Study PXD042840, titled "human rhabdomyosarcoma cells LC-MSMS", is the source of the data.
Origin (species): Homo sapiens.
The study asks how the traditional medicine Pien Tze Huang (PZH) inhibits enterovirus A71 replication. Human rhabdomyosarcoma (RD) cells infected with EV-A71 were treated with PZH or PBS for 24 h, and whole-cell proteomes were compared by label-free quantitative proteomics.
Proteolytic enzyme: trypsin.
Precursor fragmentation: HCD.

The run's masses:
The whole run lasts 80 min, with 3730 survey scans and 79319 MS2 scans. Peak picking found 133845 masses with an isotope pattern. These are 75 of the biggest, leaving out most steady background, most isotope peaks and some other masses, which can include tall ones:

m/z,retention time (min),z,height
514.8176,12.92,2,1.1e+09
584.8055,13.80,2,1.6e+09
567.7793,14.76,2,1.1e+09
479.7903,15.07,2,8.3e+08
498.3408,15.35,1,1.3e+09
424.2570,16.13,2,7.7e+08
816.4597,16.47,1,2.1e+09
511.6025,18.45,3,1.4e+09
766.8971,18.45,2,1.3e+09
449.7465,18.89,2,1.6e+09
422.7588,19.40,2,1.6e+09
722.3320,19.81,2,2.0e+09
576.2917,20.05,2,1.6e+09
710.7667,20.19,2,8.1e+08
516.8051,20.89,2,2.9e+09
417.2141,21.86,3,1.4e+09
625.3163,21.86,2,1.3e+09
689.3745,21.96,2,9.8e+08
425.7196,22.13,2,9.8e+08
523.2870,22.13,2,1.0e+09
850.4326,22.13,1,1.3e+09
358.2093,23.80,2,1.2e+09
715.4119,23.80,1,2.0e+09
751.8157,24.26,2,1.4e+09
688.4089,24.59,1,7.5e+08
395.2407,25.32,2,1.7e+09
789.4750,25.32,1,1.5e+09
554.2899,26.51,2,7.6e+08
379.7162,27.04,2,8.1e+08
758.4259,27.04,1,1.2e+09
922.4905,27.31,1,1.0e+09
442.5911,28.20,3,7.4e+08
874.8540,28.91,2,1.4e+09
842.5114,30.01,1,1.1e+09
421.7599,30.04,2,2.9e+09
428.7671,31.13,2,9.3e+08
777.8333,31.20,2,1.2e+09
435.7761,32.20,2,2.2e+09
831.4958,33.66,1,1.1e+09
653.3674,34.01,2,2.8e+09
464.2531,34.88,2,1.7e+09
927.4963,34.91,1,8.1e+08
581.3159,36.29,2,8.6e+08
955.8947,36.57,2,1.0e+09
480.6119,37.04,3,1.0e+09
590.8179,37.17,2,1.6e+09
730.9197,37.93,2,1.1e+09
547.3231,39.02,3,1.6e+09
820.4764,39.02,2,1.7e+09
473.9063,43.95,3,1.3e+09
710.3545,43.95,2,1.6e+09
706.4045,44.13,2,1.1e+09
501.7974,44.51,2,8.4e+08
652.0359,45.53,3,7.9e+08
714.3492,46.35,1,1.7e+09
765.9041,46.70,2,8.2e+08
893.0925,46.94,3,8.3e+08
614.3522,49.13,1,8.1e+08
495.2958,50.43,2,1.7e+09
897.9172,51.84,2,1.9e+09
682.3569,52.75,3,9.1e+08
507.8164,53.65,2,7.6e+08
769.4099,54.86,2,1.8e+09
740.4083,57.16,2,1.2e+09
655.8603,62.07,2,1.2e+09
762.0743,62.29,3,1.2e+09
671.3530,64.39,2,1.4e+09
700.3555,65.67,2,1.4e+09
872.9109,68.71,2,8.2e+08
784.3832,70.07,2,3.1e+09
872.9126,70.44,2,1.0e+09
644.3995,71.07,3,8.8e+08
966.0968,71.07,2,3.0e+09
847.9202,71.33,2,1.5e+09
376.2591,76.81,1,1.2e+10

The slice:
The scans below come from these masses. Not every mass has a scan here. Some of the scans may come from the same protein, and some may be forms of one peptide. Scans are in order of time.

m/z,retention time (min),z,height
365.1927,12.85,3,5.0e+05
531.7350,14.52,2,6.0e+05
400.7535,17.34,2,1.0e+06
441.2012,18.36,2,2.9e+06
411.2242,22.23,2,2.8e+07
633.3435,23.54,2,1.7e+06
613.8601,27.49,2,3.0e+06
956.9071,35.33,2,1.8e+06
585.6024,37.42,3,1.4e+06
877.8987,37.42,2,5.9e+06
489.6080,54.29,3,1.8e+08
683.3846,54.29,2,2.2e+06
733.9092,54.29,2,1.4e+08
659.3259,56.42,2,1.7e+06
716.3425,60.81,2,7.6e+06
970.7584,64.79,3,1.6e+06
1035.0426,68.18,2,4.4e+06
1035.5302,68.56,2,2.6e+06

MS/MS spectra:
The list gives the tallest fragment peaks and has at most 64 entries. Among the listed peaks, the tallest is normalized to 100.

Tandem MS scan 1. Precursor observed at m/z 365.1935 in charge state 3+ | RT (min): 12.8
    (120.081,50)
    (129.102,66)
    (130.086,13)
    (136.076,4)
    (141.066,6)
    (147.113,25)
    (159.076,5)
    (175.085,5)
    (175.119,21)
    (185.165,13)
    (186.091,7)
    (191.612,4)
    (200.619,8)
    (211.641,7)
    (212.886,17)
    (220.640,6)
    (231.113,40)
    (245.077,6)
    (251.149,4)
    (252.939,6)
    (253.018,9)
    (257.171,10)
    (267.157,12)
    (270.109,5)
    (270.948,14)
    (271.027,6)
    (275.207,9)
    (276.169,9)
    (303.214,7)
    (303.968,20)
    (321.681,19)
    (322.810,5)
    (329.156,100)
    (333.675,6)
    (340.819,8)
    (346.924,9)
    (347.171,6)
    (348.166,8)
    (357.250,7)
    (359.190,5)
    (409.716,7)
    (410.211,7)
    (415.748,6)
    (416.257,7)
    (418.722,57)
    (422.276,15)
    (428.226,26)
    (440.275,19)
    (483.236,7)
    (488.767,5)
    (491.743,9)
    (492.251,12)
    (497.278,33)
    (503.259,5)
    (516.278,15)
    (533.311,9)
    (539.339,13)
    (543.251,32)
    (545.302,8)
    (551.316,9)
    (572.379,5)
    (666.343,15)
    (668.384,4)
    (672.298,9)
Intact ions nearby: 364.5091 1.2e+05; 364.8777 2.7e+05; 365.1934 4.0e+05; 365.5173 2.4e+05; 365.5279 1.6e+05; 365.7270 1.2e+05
Peptide matches:
1) RGDVDEFKK	very high, 99%
Identified fragments: 120.081 = F immonium, 129.102 = y1-18, 130.086 = y1-17, 147.113 = y1, 211.641 = y3^2, 267.157 = y4-18^2, 275.207 = y2, 329.156 = b3, 333.675 = y5^2, 359.190 = p-18^3, 410.211 = b4-18, 422.276 = y3, 428.226 = b4, 533.311 = y4-18, 543.251 = b5, 551.316 = y4, 666.343 = y5, 672.298 = b6

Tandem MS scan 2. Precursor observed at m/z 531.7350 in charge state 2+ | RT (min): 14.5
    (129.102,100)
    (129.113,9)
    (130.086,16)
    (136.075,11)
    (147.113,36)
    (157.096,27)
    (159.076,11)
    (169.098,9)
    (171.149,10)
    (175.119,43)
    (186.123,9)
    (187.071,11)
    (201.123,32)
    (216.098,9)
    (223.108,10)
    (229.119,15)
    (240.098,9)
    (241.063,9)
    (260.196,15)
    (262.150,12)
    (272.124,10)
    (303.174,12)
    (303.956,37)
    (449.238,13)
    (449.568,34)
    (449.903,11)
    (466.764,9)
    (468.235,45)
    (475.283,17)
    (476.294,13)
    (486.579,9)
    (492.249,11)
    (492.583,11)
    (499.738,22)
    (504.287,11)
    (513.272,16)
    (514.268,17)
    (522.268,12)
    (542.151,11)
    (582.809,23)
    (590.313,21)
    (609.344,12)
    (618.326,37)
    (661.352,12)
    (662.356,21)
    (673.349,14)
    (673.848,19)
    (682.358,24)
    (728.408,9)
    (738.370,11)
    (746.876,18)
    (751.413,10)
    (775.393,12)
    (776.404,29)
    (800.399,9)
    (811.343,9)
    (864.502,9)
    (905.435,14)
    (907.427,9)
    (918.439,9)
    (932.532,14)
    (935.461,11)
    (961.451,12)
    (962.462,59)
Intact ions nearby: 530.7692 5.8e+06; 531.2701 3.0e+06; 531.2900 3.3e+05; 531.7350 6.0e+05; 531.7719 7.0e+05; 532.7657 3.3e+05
Peptide matches:
1) C(pyrocam)PDGEVM(ox)KK	very low, 30%
Identified fragments: 129.102 = y1-18, 130.086 = y1-17, 147.113 = y1, 241.063 = b2, 499.738 = p-64^2, 504.287 = y4-17, 542.151 = b5

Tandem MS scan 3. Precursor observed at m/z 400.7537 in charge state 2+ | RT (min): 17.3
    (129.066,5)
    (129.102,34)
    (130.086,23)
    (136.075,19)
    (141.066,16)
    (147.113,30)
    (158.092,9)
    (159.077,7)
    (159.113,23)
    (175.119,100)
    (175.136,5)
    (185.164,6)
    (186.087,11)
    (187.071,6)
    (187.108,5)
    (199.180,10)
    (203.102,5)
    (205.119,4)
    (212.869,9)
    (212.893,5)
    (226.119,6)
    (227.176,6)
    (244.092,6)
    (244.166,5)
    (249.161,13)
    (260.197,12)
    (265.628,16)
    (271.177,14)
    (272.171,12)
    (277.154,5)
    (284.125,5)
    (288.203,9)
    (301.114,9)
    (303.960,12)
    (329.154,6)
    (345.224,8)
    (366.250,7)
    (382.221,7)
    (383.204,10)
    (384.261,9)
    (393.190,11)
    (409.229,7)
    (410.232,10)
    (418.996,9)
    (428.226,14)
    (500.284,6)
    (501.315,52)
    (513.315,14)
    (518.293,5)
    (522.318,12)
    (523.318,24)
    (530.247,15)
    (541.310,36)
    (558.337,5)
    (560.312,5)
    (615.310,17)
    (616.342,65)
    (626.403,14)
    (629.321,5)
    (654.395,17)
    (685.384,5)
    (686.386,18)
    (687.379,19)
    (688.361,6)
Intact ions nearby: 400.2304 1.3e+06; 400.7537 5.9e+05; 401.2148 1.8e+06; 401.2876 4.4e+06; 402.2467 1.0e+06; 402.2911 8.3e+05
Peptide matches:
1) GRDVILK	low, 50%
Identified fragments: 129.102 = y1-18, 130.086 = y1-17, 147.113 = y1, 260.197 = y2, 329.154 = b3, 428.226 = b4, 513.315 = a5, 541.310 = b5, 626.403 = a6, 654.395 = b6

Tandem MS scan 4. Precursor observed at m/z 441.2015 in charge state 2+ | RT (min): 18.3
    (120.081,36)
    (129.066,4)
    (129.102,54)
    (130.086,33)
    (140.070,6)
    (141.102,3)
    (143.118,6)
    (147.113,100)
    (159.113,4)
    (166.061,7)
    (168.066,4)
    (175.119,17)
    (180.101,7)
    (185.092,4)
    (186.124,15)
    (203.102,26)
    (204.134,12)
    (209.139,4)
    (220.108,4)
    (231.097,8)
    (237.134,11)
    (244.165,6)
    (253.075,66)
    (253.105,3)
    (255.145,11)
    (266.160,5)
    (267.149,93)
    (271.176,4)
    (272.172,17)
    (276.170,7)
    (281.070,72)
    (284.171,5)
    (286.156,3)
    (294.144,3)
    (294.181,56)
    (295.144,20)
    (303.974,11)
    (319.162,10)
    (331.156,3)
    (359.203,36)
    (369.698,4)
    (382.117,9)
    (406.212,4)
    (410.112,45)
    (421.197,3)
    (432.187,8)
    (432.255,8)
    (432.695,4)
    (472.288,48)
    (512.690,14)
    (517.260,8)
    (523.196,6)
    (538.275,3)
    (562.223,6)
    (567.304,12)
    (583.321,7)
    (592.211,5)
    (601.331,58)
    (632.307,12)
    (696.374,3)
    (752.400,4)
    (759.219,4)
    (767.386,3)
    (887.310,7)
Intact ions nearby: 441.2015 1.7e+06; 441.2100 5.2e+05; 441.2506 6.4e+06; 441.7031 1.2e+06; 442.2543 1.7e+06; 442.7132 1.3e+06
Peptide matches:
1) C(pyrocam)HELSPR	high, 90%
Identified fragments: 175.119 = y1, 253.075 = a2, 255.145 = y2-17, 272.172 = y2, 281.070 = b2, 359.203 = y3, 369.698 = y6^2, 382.117 = a3, 410.112 = b3, 472.288 = y4, 523.196 = b4, 583.321 = y5-18, 601.331 = y5

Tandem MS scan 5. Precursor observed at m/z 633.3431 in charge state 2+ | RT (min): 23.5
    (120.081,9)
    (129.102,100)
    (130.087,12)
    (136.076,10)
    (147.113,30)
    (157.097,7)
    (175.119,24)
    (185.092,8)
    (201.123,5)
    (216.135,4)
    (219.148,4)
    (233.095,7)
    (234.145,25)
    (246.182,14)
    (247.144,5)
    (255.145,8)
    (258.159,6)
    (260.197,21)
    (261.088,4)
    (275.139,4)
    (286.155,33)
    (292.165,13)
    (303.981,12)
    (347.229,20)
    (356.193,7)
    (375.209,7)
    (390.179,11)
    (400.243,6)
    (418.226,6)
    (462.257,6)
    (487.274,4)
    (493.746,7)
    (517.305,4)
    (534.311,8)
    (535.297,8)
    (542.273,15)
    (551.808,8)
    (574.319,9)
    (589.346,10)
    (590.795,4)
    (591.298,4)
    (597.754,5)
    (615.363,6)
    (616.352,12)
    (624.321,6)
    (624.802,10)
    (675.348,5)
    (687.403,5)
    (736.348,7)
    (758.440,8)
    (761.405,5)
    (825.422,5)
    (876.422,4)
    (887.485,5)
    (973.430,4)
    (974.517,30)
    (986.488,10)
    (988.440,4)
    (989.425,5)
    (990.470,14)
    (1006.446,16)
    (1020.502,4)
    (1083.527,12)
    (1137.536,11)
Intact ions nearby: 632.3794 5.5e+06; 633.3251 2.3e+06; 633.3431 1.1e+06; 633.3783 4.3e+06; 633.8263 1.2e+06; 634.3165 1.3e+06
Peptide matches:
1) YKSEALGVGDVK	very high, 99%
Identified fragments: 129.102 = y1-18, 130.087 = y1-17, 136.076 = Y immonium, 147.113 = y1, 246.182 = y2, 275.139 = b2-17, 292.165 = b2, 418.226 = y4, 551.808 = y11^2, 574.319 = y6, 687.403 = y7, 758.440 = y8, 887.485 = y9, 974.517 = y10, 1020.502 = b10

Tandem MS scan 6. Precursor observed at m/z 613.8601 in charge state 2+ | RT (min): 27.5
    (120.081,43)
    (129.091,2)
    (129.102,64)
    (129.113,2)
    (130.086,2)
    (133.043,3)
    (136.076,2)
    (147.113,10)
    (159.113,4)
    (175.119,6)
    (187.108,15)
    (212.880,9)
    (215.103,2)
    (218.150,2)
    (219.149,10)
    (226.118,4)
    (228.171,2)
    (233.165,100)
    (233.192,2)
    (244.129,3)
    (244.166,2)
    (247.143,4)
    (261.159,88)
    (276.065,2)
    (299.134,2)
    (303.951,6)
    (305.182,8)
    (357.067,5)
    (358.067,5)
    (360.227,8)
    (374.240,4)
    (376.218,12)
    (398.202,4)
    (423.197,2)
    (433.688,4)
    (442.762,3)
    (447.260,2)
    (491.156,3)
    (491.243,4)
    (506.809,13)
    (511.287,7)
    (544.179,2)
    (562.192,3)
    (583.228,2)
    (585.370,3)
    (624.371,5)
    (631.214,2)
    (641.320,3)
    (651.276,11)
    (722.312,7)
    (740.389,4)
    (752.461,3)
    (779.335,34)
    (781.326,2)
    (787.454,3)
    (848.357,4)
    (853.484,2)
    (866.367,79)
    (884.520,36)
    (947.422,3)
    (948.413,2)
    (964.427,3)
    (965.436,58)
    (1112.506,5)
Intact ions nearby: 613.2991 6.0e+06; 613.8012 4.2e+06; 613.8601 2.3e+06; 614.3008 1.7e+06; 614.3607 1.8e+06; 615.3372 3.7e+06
Peptide matches:
1) DVKPSNVLINK	very high, 99%
Identified fragments: 129.102 = y1-18, 130.086 = y1-17, 147.113 = y1, 187.108 = a2, 215.103 = b2, 244.129 = y2-17, 261.159 = y2, 299.134 = PSN internal, 374.240 = y3, 398.202 = PSNV internal, 442.762 = y8^2, 506.809 = y9^2, 511.287 = PSNVL internal, 624.371 = PSNVLI internal, 641.320 = b6, 740.389 = b7, 787.454 = y7, 853.484 = b8, 884.520 = y8

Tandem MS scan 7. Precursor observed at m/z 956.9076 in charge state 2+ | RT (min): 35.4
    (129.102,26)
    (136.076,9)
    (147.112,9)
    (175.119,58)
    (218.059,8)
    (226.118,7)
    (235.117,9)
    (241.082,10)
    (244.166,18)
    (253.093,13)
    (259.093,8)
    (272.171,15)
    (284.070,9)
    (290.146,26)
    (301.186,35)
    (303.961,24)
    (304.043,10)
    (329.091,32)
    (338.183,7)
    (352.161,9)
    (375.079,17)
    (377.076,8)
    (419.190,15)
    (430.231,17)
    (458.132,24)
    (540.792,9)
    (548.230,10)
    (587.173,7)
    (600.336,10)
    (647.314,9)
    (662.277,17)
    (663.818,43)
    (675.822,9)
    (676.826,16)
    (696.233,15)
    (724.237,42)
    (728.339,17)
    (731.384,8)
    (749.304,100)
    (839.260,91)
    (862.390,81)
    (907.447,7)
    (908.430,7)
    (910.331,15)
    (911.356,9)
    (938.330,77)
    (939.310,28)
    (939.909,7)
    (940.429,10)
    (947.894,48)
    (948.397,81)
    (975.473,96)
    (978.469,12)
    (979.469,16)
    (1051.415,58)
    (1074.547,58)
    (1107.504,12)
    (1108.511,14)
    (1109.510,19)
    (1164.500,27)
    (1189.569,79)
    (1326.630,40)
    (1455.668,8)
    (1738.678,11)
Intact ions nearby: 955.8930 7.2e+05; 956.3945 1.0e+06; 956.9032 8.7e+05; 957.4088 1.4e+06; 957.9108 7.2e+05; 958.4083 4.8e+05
Peptide matches:
1) C(cam)GQ(-nh3)EEHDVLLSNEEDR	moderate, 75%
Identified fragments: 175.119 = y1, 218.059 = b2, 241.082 = Q(-nh3)E internal, 253.093 = HD internal, 259.093 = EE internal, 290.146 = y2, 329.091 = b3, 352.161 = HDV internal, 419.190 = y3, 458.132 = b4, 548.230 = y4, 587.173 = b5, 662.277 = y5, 663.818 = y11^2, 724.237 = b6, 728.339 = y12^2, 749.304 = y6, 839.260 = b7, 862.390 = y7, 910.331 = a8, 938.330 = b8, 947.894 = p-18^2, 948.397 = p-17^2, 975.473 = y8, 1051.415 = b9, 1074.547 = y9, 1164.500 = b10, 1189.569 = y10, 1326.630 = y11, 1455.668 = y12, 1738.678 = b15

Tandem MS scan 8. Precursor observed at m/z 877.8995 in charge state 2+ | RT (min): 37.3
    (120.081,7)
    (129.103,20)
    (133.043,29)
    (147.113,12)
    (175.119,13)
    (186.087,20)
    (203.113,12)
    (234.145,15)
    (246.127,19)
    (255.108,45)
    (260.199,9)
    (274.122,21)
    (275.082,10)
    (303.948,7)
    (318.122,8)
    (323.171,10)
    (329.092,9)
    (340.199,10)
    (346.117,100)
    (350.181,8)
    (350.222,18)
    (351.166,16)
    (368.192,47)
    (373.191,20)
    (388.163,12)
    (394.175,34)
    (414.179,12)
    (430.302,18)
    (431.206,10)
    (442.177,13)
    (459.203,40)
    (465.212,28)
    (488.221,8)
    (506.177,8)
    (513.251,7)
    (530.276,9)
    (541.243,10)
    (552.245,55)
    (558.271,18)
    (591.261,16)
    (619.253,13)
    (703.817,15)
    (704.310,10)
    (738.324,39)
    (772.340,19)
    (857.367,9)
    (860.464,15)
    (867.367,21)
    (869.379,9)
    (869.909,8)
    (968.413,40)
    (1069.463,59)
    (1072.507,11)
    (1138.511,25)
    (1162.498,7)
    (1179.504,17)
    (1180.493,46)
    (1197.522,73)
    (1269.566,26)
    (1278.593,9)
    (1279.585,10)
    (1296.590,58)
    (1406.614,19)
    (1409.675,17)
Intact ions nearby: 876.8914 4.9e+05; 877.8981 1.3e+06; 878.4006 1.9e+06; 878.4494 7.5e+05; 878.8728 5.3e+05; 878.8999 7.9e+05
Peptide matches:
1) ANC(cam)LVQTTEWSAC(cam)SK	very high, 99%
Identified fragments: 129.103 = y1-18, 133.043 = C(cam) immonium, 147.113 = y1, 186.087 = b2, 234.145 = y2, 246.127 = C(cam)L-28 internal, 274.122 = C(cam)L internal, 275.082 = NC(cam) internal, 318.122 = a3, 329.092 = b3-17, 346.117 = b3, 373.191 = C(cam)LV internal, 388.163 = NC(cam)L internal, 394.175 = y3, 431.206 = a4, 442.177 = b4-17, 459.203 = b4, 465.212 = y4, 530.276 = a5, 541.243 = b5-17, 552.245 = y5, 558.271 = b5, 738.324 = y6, 867.367 = y7, 869.379 = p-17^2, 968.413 = y8, 1069.463 = y9, 1179.504 = y10-18, 1180.493 = y10-17, 1197.522 = y10, 1296.590 = y11, 1409.675 = y12

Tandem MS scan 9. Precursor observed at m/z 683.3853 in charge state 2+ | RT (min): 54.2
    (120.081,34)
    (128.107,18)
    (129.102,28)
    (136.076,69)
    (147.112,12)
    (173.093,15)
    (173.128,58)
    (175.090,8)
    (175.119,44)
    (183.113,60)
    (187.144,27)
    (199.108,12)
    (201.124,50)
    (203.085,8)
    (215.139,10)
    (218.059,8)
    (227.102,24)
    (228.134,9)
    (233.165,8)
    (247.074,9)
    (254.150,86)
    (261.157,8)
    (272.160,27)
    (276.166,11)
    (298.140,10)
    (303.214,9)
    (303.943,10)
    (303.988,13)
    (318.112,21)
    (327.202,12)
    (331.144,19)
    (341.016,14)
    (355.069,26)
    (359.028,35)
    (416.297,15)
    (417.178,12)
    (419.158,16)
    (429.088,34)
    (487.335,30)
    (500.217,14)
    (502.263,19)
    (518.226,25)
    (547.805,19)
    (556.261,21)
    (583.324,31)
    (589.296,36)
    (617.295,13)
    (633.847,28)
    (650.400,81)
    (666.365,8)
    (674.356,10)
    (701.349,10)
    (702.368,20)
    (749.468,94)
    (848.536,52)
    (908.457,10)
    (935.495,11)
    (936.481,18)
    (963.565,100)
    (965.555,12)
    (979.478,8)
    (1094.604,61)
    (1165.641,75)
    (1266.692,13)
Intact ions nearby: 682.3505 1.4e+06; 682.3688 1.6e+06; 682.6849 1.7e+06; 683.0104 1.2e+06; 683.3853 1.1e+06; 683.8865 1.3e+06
Peptide matches:
1) VTAMDVVYALKR	very high, 99%
Identified fragments: 136.076 = Y immonium, 173.093 = TA internal, 173.128 = a2, 175.090 = AM-28 internal, 175.119 = y1, 183.113 = b2-18, 201.124 = b2, 203.085 = AM internal, 247.074 = MD internal, 254.150 = b3-18, 272.160 = b3, 303.214 = y2, 318.112 = AMD internal, 416.297 = y3, 417.178 = AMDV internal, 419.158 = TAMD internal, 487.335 = y4, 500.217 = b5-18, 518.226 = b5, 547.805 = y9^2, 583.324 = y10^2, 617.295 = b6, 633.847 = y11^2, 650.400 = y5, 749.468 = y6, 848.536 = y7, 963.565 = y8, 1094.604 = y9, 1165.641 = y10, 1266.692 = y11

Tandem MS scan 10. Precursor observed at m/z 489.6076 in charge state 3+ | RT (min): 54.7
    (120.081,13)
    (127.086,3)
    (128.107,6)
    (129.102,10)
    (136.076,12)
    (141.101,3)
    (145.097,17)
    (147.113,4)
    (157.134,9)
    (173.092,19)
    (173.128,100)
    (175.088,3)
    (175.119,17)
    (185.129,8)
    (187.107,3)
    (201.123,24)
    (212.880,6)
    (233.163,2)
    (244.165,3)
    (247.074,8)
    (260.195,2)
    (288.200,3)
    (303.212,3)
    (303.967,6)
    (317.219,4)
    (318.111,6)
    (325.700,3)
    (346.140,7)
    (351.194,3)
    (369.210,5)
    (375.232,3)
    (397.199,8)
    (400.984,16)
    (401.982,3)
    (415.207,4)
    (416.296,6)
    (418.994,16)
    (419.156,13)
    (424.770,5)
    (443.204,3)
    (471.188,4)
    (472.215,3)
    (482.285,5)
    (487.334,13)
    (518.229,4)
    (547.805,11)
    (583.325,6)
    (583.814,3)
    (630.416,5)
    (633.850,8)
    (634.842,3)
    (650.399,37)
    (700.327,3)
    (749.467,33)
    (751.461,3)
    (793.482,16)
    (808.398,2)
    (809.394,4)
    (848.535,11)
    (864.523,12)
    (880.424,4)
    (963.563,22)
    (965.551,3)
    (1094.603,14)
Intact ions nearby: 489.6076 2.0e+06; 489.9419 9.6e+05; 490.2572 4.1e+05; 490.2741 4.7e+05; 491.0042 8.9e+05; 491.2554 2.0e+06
Against scan 9, the neutral mass is about 101.04 Da heavier. The two peak together, so the shorter may have broken off the longer in the ion source. Shared peaks include scan 9's y5, y6, y7, y8, y9, y9^2, y10^2 and y11^2.
Peptide matches:
1) TVTAMDVVYALKR	very high, 99%
Identified fragments: 136.076 = Y immonium, 145.097 = TA-28 internal, 157.134 = AL-28 internal, 173.092 = TA internal, 173.128 = a2, 175.119 = y1, 185.129 = AL internal, 201.123 = b2, 247.074 = MD internal, 303.212 = y2, 318.111 = AMD internal, 325.700 = y5^2, 375.232 = y6^2, 416.296 = y3, 419.156 = TAMD internal, 424.770 = y7^2, 482.285 = y8^2, 487.334 = y4, 547.805 = y9^2, 583.325 = y10^2, 633.850 = y11^2, 650.399 = y5, 700.327 = b7-18, 749.467 = y6, 848.535 = y7, 963.563 = y8, 1094.603 = y9

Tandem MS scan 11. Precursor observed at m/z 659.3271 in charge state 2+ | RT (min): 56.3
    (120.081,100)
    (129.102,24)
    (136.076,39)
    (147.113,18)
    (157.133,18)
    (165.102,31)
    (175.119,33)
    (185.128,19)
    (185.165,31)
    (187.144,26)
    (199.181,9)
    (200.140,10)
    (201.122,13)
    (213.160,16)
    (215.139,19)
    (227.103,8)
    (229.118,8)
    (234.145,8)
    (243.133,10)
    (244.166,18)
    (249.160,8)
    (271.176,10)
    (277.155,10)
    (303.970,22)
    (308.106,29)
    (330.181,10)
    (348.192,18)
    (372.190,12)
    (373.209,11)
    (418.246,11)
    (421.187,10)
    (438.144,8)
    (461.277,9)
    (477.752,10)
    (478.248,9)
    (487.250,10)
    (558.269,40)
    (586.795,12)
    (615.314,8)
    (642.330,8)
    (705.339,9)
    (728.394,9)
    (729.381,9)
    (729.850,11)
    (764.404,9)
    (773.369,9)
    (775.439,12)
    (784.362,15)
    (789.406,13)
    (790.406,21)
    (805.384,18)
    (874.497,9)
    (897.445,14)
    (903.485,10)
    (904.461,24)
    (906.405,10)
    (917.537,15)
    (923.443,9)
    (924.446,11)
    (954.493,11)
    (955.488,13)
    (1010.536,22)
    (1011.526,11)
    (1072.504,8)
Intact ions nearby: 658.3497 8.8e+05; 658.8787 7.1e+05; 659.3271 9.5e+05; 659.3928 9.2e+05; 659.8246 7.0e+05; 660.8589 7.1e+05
Peptide matches:
1) FC(cam)LIC(cam)NYLSK	high, 90%
Identified fragments: 120.081 = F immonium, 129.102 = y1-18, 136.076 = Y immonium, 147.113 = y1, 234.145 = y2, 308.106 = b2, 421.187 = b3, 438.144 = C(cam)NY internal, 784.362 = y6, 897.445 = y7, 1010.536 = y8

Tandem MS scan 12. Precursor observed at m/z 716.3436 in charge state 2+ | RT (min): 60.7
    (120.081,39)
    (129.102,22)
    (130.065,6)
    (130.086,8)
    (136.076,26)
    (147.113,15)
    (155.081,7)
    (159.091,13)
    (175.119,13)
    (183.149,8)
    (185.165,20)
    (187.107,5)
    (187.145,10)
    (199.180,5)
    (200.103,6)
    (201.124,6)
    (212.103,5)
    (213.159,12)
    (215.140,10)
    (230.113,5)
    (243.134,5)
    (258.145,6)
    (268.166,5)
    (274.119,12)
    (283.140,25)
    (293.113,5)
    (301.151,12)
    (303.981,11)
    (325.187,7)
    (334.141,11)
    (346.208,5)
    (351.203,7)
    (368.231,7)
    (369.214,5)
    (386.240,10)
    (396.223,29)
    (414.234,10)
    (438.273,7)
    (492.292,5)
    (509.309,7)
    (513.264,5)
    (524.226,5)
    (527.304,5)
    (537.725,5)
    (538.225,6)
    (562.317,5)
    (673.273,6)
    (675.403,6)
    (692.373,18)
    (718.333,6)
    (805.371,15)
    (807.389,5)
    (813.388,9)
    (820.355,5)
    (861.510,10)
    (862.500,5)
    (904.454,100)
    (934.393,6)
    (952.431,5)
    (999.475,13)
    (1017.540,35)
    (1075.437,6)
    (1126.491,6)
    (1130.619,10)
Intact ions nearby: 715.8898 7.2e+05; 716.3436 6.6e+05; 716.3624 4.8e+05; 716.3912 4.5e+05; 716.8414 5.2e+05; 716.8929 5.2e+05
Peptide matches: unknown

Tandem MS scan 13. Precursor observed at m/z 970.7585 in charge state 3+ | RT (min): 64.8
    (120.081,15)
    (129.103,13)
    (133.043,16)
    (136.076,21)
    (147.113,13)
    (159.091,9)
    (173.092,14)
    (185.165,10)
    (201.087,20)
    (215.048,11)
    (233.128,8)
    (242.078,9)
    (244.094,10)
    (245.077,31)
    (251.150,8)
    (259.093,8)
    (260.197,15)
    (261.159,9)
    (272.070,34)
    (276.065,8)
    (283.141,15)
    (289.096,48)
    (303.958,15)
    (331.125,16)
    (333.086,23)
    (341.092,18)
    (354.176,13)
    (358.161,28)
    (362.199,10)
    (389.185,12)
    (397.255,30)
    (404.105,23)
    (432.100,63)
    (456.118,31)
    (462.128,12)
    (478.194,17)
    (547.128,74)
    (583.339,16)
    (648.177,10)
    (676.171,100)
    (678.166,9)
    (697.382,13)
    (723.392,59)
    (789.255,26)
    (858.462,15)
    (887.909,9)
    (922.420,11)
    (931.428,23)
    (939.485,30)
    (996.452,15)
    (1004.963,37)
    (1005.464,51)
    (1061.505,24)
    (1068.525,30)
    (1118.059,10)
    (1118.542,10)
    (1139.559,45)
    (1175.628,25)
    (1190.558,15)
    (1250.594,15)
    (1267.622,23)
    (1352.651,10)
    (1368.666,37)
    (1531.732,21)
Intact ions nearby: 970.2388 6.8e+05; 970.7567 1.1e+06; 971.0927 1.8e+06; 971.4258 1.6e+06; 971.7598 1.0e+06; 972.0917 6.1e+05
Peptide matches:
1) C(pyrocam)AGC(cam)DELIFSNEYTQAENQNWHLK	moderate, 75%
Identified fragments: 120.081 = F immonium, 129.103 = y1-18, 133.043 = C(cam) immonium, 136.076 = Y immonium, 147.113 = y1, 159.091 = W immonium, 173.092 = AE-28 internal, 201.087 = AE internal, 215.048 = b2, 244.094 = NE internal, 245.077 = DE internal, 251.150 = HL internal, 260.197 = y2, 261.159 = IF internal, 272.070 = b3, 276.065 = C(cam)D internal, 289.096 = AGC(cam) internal, 331.125 = SNE internal, 333.086 = GC(cam)D internal, 358.161 = DEL internal, 397.255 = y3, 404.105 = a4, 432.100 = b4, 462.128 = GC(cam)DE internal, 478.194 = FSNE internal, 547.128 = b5, 583.339 = y4, 648.177 = a6, 676.171 = b6, 697.382 = y5, 789.255 = b7, 887.909 = y14^2, 922.420 = y15-18^2, 931.428 = y15^2, 939.485 = y7, 996.452 = y16-17^2, 1004.963 = y16^2, 1005.464 = y16^2 13C, 1061.505 = y17^2, 1068.525 = y8, 1139.559 = y9, 1250.594 = y10-17, 1267.622 = y10, 1368.666 = y11, 1531.732 = y12

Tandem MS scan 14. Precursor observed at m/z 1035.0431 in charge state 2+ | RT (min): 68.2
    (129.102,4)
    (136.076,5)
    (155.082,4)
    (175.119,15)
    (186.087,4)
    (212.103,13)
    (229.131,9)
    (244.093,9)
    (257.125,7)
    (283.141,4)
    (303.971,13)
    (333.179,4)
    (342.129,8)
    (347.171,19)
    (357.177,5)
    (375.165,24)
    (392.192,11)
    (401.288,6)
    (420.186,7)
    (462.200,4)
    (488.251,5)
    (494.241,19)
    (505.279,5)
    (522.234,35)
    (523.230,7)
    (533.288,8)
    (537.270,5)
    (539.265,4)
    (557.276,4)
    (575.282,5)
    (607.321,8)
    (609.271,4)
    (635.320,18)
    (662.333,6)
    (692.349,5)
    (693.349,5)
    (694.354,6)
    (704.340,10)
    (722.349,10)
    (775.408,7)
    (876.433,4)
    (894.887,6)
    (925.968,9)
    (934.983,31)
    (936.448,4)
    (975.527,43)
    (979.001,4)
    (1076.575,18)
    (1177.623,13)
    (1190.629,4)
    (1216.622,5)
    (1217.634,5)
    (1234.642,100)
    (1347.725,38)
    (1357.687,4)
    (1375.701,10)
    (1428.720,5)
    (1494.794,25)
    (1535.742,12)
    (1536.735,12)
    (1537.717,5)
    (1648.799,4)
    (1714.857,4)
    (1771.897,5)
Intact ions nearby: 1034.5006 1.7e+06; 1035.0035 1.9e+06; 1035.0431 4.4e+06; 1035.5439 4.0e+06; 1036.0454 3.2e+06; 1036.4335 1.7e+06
Peptide matches:
1) LSPGGYFIGTTPNSFELIR	very high, 99%
Identified fragments: 136.076 = Y immonium, 155.082 = PG internal, 175.119 = y1, 212.103 = PN internal, 357.177 = GTTP internal, 375.165 = PGGY internal, 401.288 = y3, 522.234 = PGGYF internal, 557.276 = b6-18, 575.282 = b6, 635.320 = PGGYFI internal, 694.354 = a7, 704.340 = b7-18, 722.349 = b7, 925.968 = y17-18^2, 934.983 = y17^2, 975.527 = y8, 1076.575 = y9, 1177.623 = y10, 1216.622 = y11-18, 1217.634 = y11-18 13C, 1234.642 = y11, 1347.725 = y12, 1494.794 = y13, 1771.897 = y16

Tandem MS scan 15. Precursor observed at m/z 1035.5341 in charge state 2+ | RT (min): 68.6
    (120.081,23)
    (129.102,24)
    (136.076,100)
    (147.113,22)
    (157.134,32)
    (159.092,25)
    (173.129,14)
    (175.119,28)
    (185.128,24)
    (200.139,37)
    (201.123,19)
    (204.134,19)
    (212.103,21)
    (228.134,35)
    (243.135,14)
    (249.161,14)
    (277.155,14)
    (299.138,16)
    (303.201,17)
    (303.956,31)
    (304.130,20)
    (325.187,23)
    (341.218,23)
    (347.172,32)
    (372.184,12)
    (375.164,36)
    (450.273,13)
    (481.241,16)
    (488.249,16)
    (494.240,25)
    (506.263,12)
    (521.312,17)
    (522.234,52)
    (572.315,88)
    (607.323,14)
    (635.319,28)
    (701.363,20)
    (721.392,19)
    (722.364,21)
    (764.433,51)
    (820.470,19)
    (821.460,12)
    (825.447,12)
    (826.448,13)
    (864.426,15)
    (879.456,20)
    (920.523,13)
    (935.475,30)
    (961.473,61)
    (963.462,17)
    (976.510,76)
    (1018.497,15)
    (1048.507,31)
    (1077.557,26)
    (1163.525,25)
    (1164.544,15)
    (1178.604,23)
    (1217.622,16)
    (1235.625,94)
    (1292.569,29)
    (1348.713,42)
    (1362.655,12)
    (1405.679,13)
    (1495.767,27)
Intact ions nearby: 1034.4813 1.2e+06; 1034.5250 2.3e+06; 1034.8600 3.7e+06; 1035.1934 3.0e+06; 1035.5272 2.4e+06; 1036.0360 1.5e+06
Against scan 14, the neutral mass is about 0.98 Da heavier. Shared peaks include that scan's y1. Shifted by that mass: that scan's y8 to 976.510, y9 to 1077.557, y10 to 1178.604, y11 to 1235.625, y12 to 1348.713.
Peptide matches:
1) LSPGGYFIGTTPN(deam)SFELIR	very high, 99%
Identified fragments: 120.081 = F immonium, 136.076 = Y immonium, 173.129 = a2, 175.119 = y1, 201.123 = b2, 212.103 = PGG internal, 375.164 = PGGY internal, 481.241 = GYFI internal, 522.234 = PGGYF internal, 635.319 = PGGYFI internal, 764.433 = y6, 879.456 = y7, 935.475 = y17^2, 976.510 = y8, 1077.557 = y9, 1178.604 = y10, 1217.622 = y11-18, 1235.625 = y11, 1348.713 = y12, 1495.767 = y13

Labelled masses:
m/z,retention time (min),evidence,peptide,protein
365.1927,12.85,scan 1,RGDVDEFKK,FAM118B
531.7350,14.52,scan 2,C(pyrocam)PDGEVM(ox)KK (only a guess),"CCN2, if the peptide is right"
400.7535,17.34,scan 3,GRDVILK (uncertain),-
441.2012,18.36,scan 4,C(pyrocam)HELSPR,TES
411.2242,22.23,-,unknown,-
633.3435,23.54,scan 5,YKSEALGVGDVK,TES
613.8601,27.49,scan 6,DVKPSNVLINK,MAP2K3
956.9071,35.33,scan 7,C(cam)GQ(-nh3)EEHDVLLSNEEDR (uncertain),"TES, if the peptide is right"
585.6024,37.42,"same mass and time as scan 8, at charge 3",ANC(cam)LVQTTEWSAC(cam)SK,CCN2
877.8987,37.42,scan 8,ANC(cam)LVQTTEWSAC(cam)SK,CCN2
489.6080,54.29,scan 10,TVTAMDVVYALKR,H4C1
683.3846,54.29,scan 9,VTAMDVVYALKR,H4C1
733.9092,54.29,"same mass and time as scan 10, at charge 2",TVTAMDVVYALKR,H4C1
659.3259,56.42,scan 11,FC(cam)LIC(cam)NYLSK,RFC5
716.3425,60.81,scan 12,unknown,-
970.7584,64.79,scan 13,C(pyrocam)AGC(cam)DELIFSNEYTQAENQNWHLK (uncertain),"TES, if the peptide is right"
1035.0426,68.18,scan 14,LSPGGYFIGTTPNSFELIR,RNMT
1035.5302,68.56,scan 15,LSPGGYFIGTTPN(deam)SFELIR,RNMT

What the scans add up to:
- Scans 4 and 5: 2 peptides of Testin (TES, Q9UGI8). These scans cover residues 164-170 and 182-193 of its 421 residues. Scans 7 and 13 may belong here too.
- Scans 9 and 10: 2 peptides of Histone H4 (H4C1, P62805). These scans cover residues 81-93 of its 103 residues.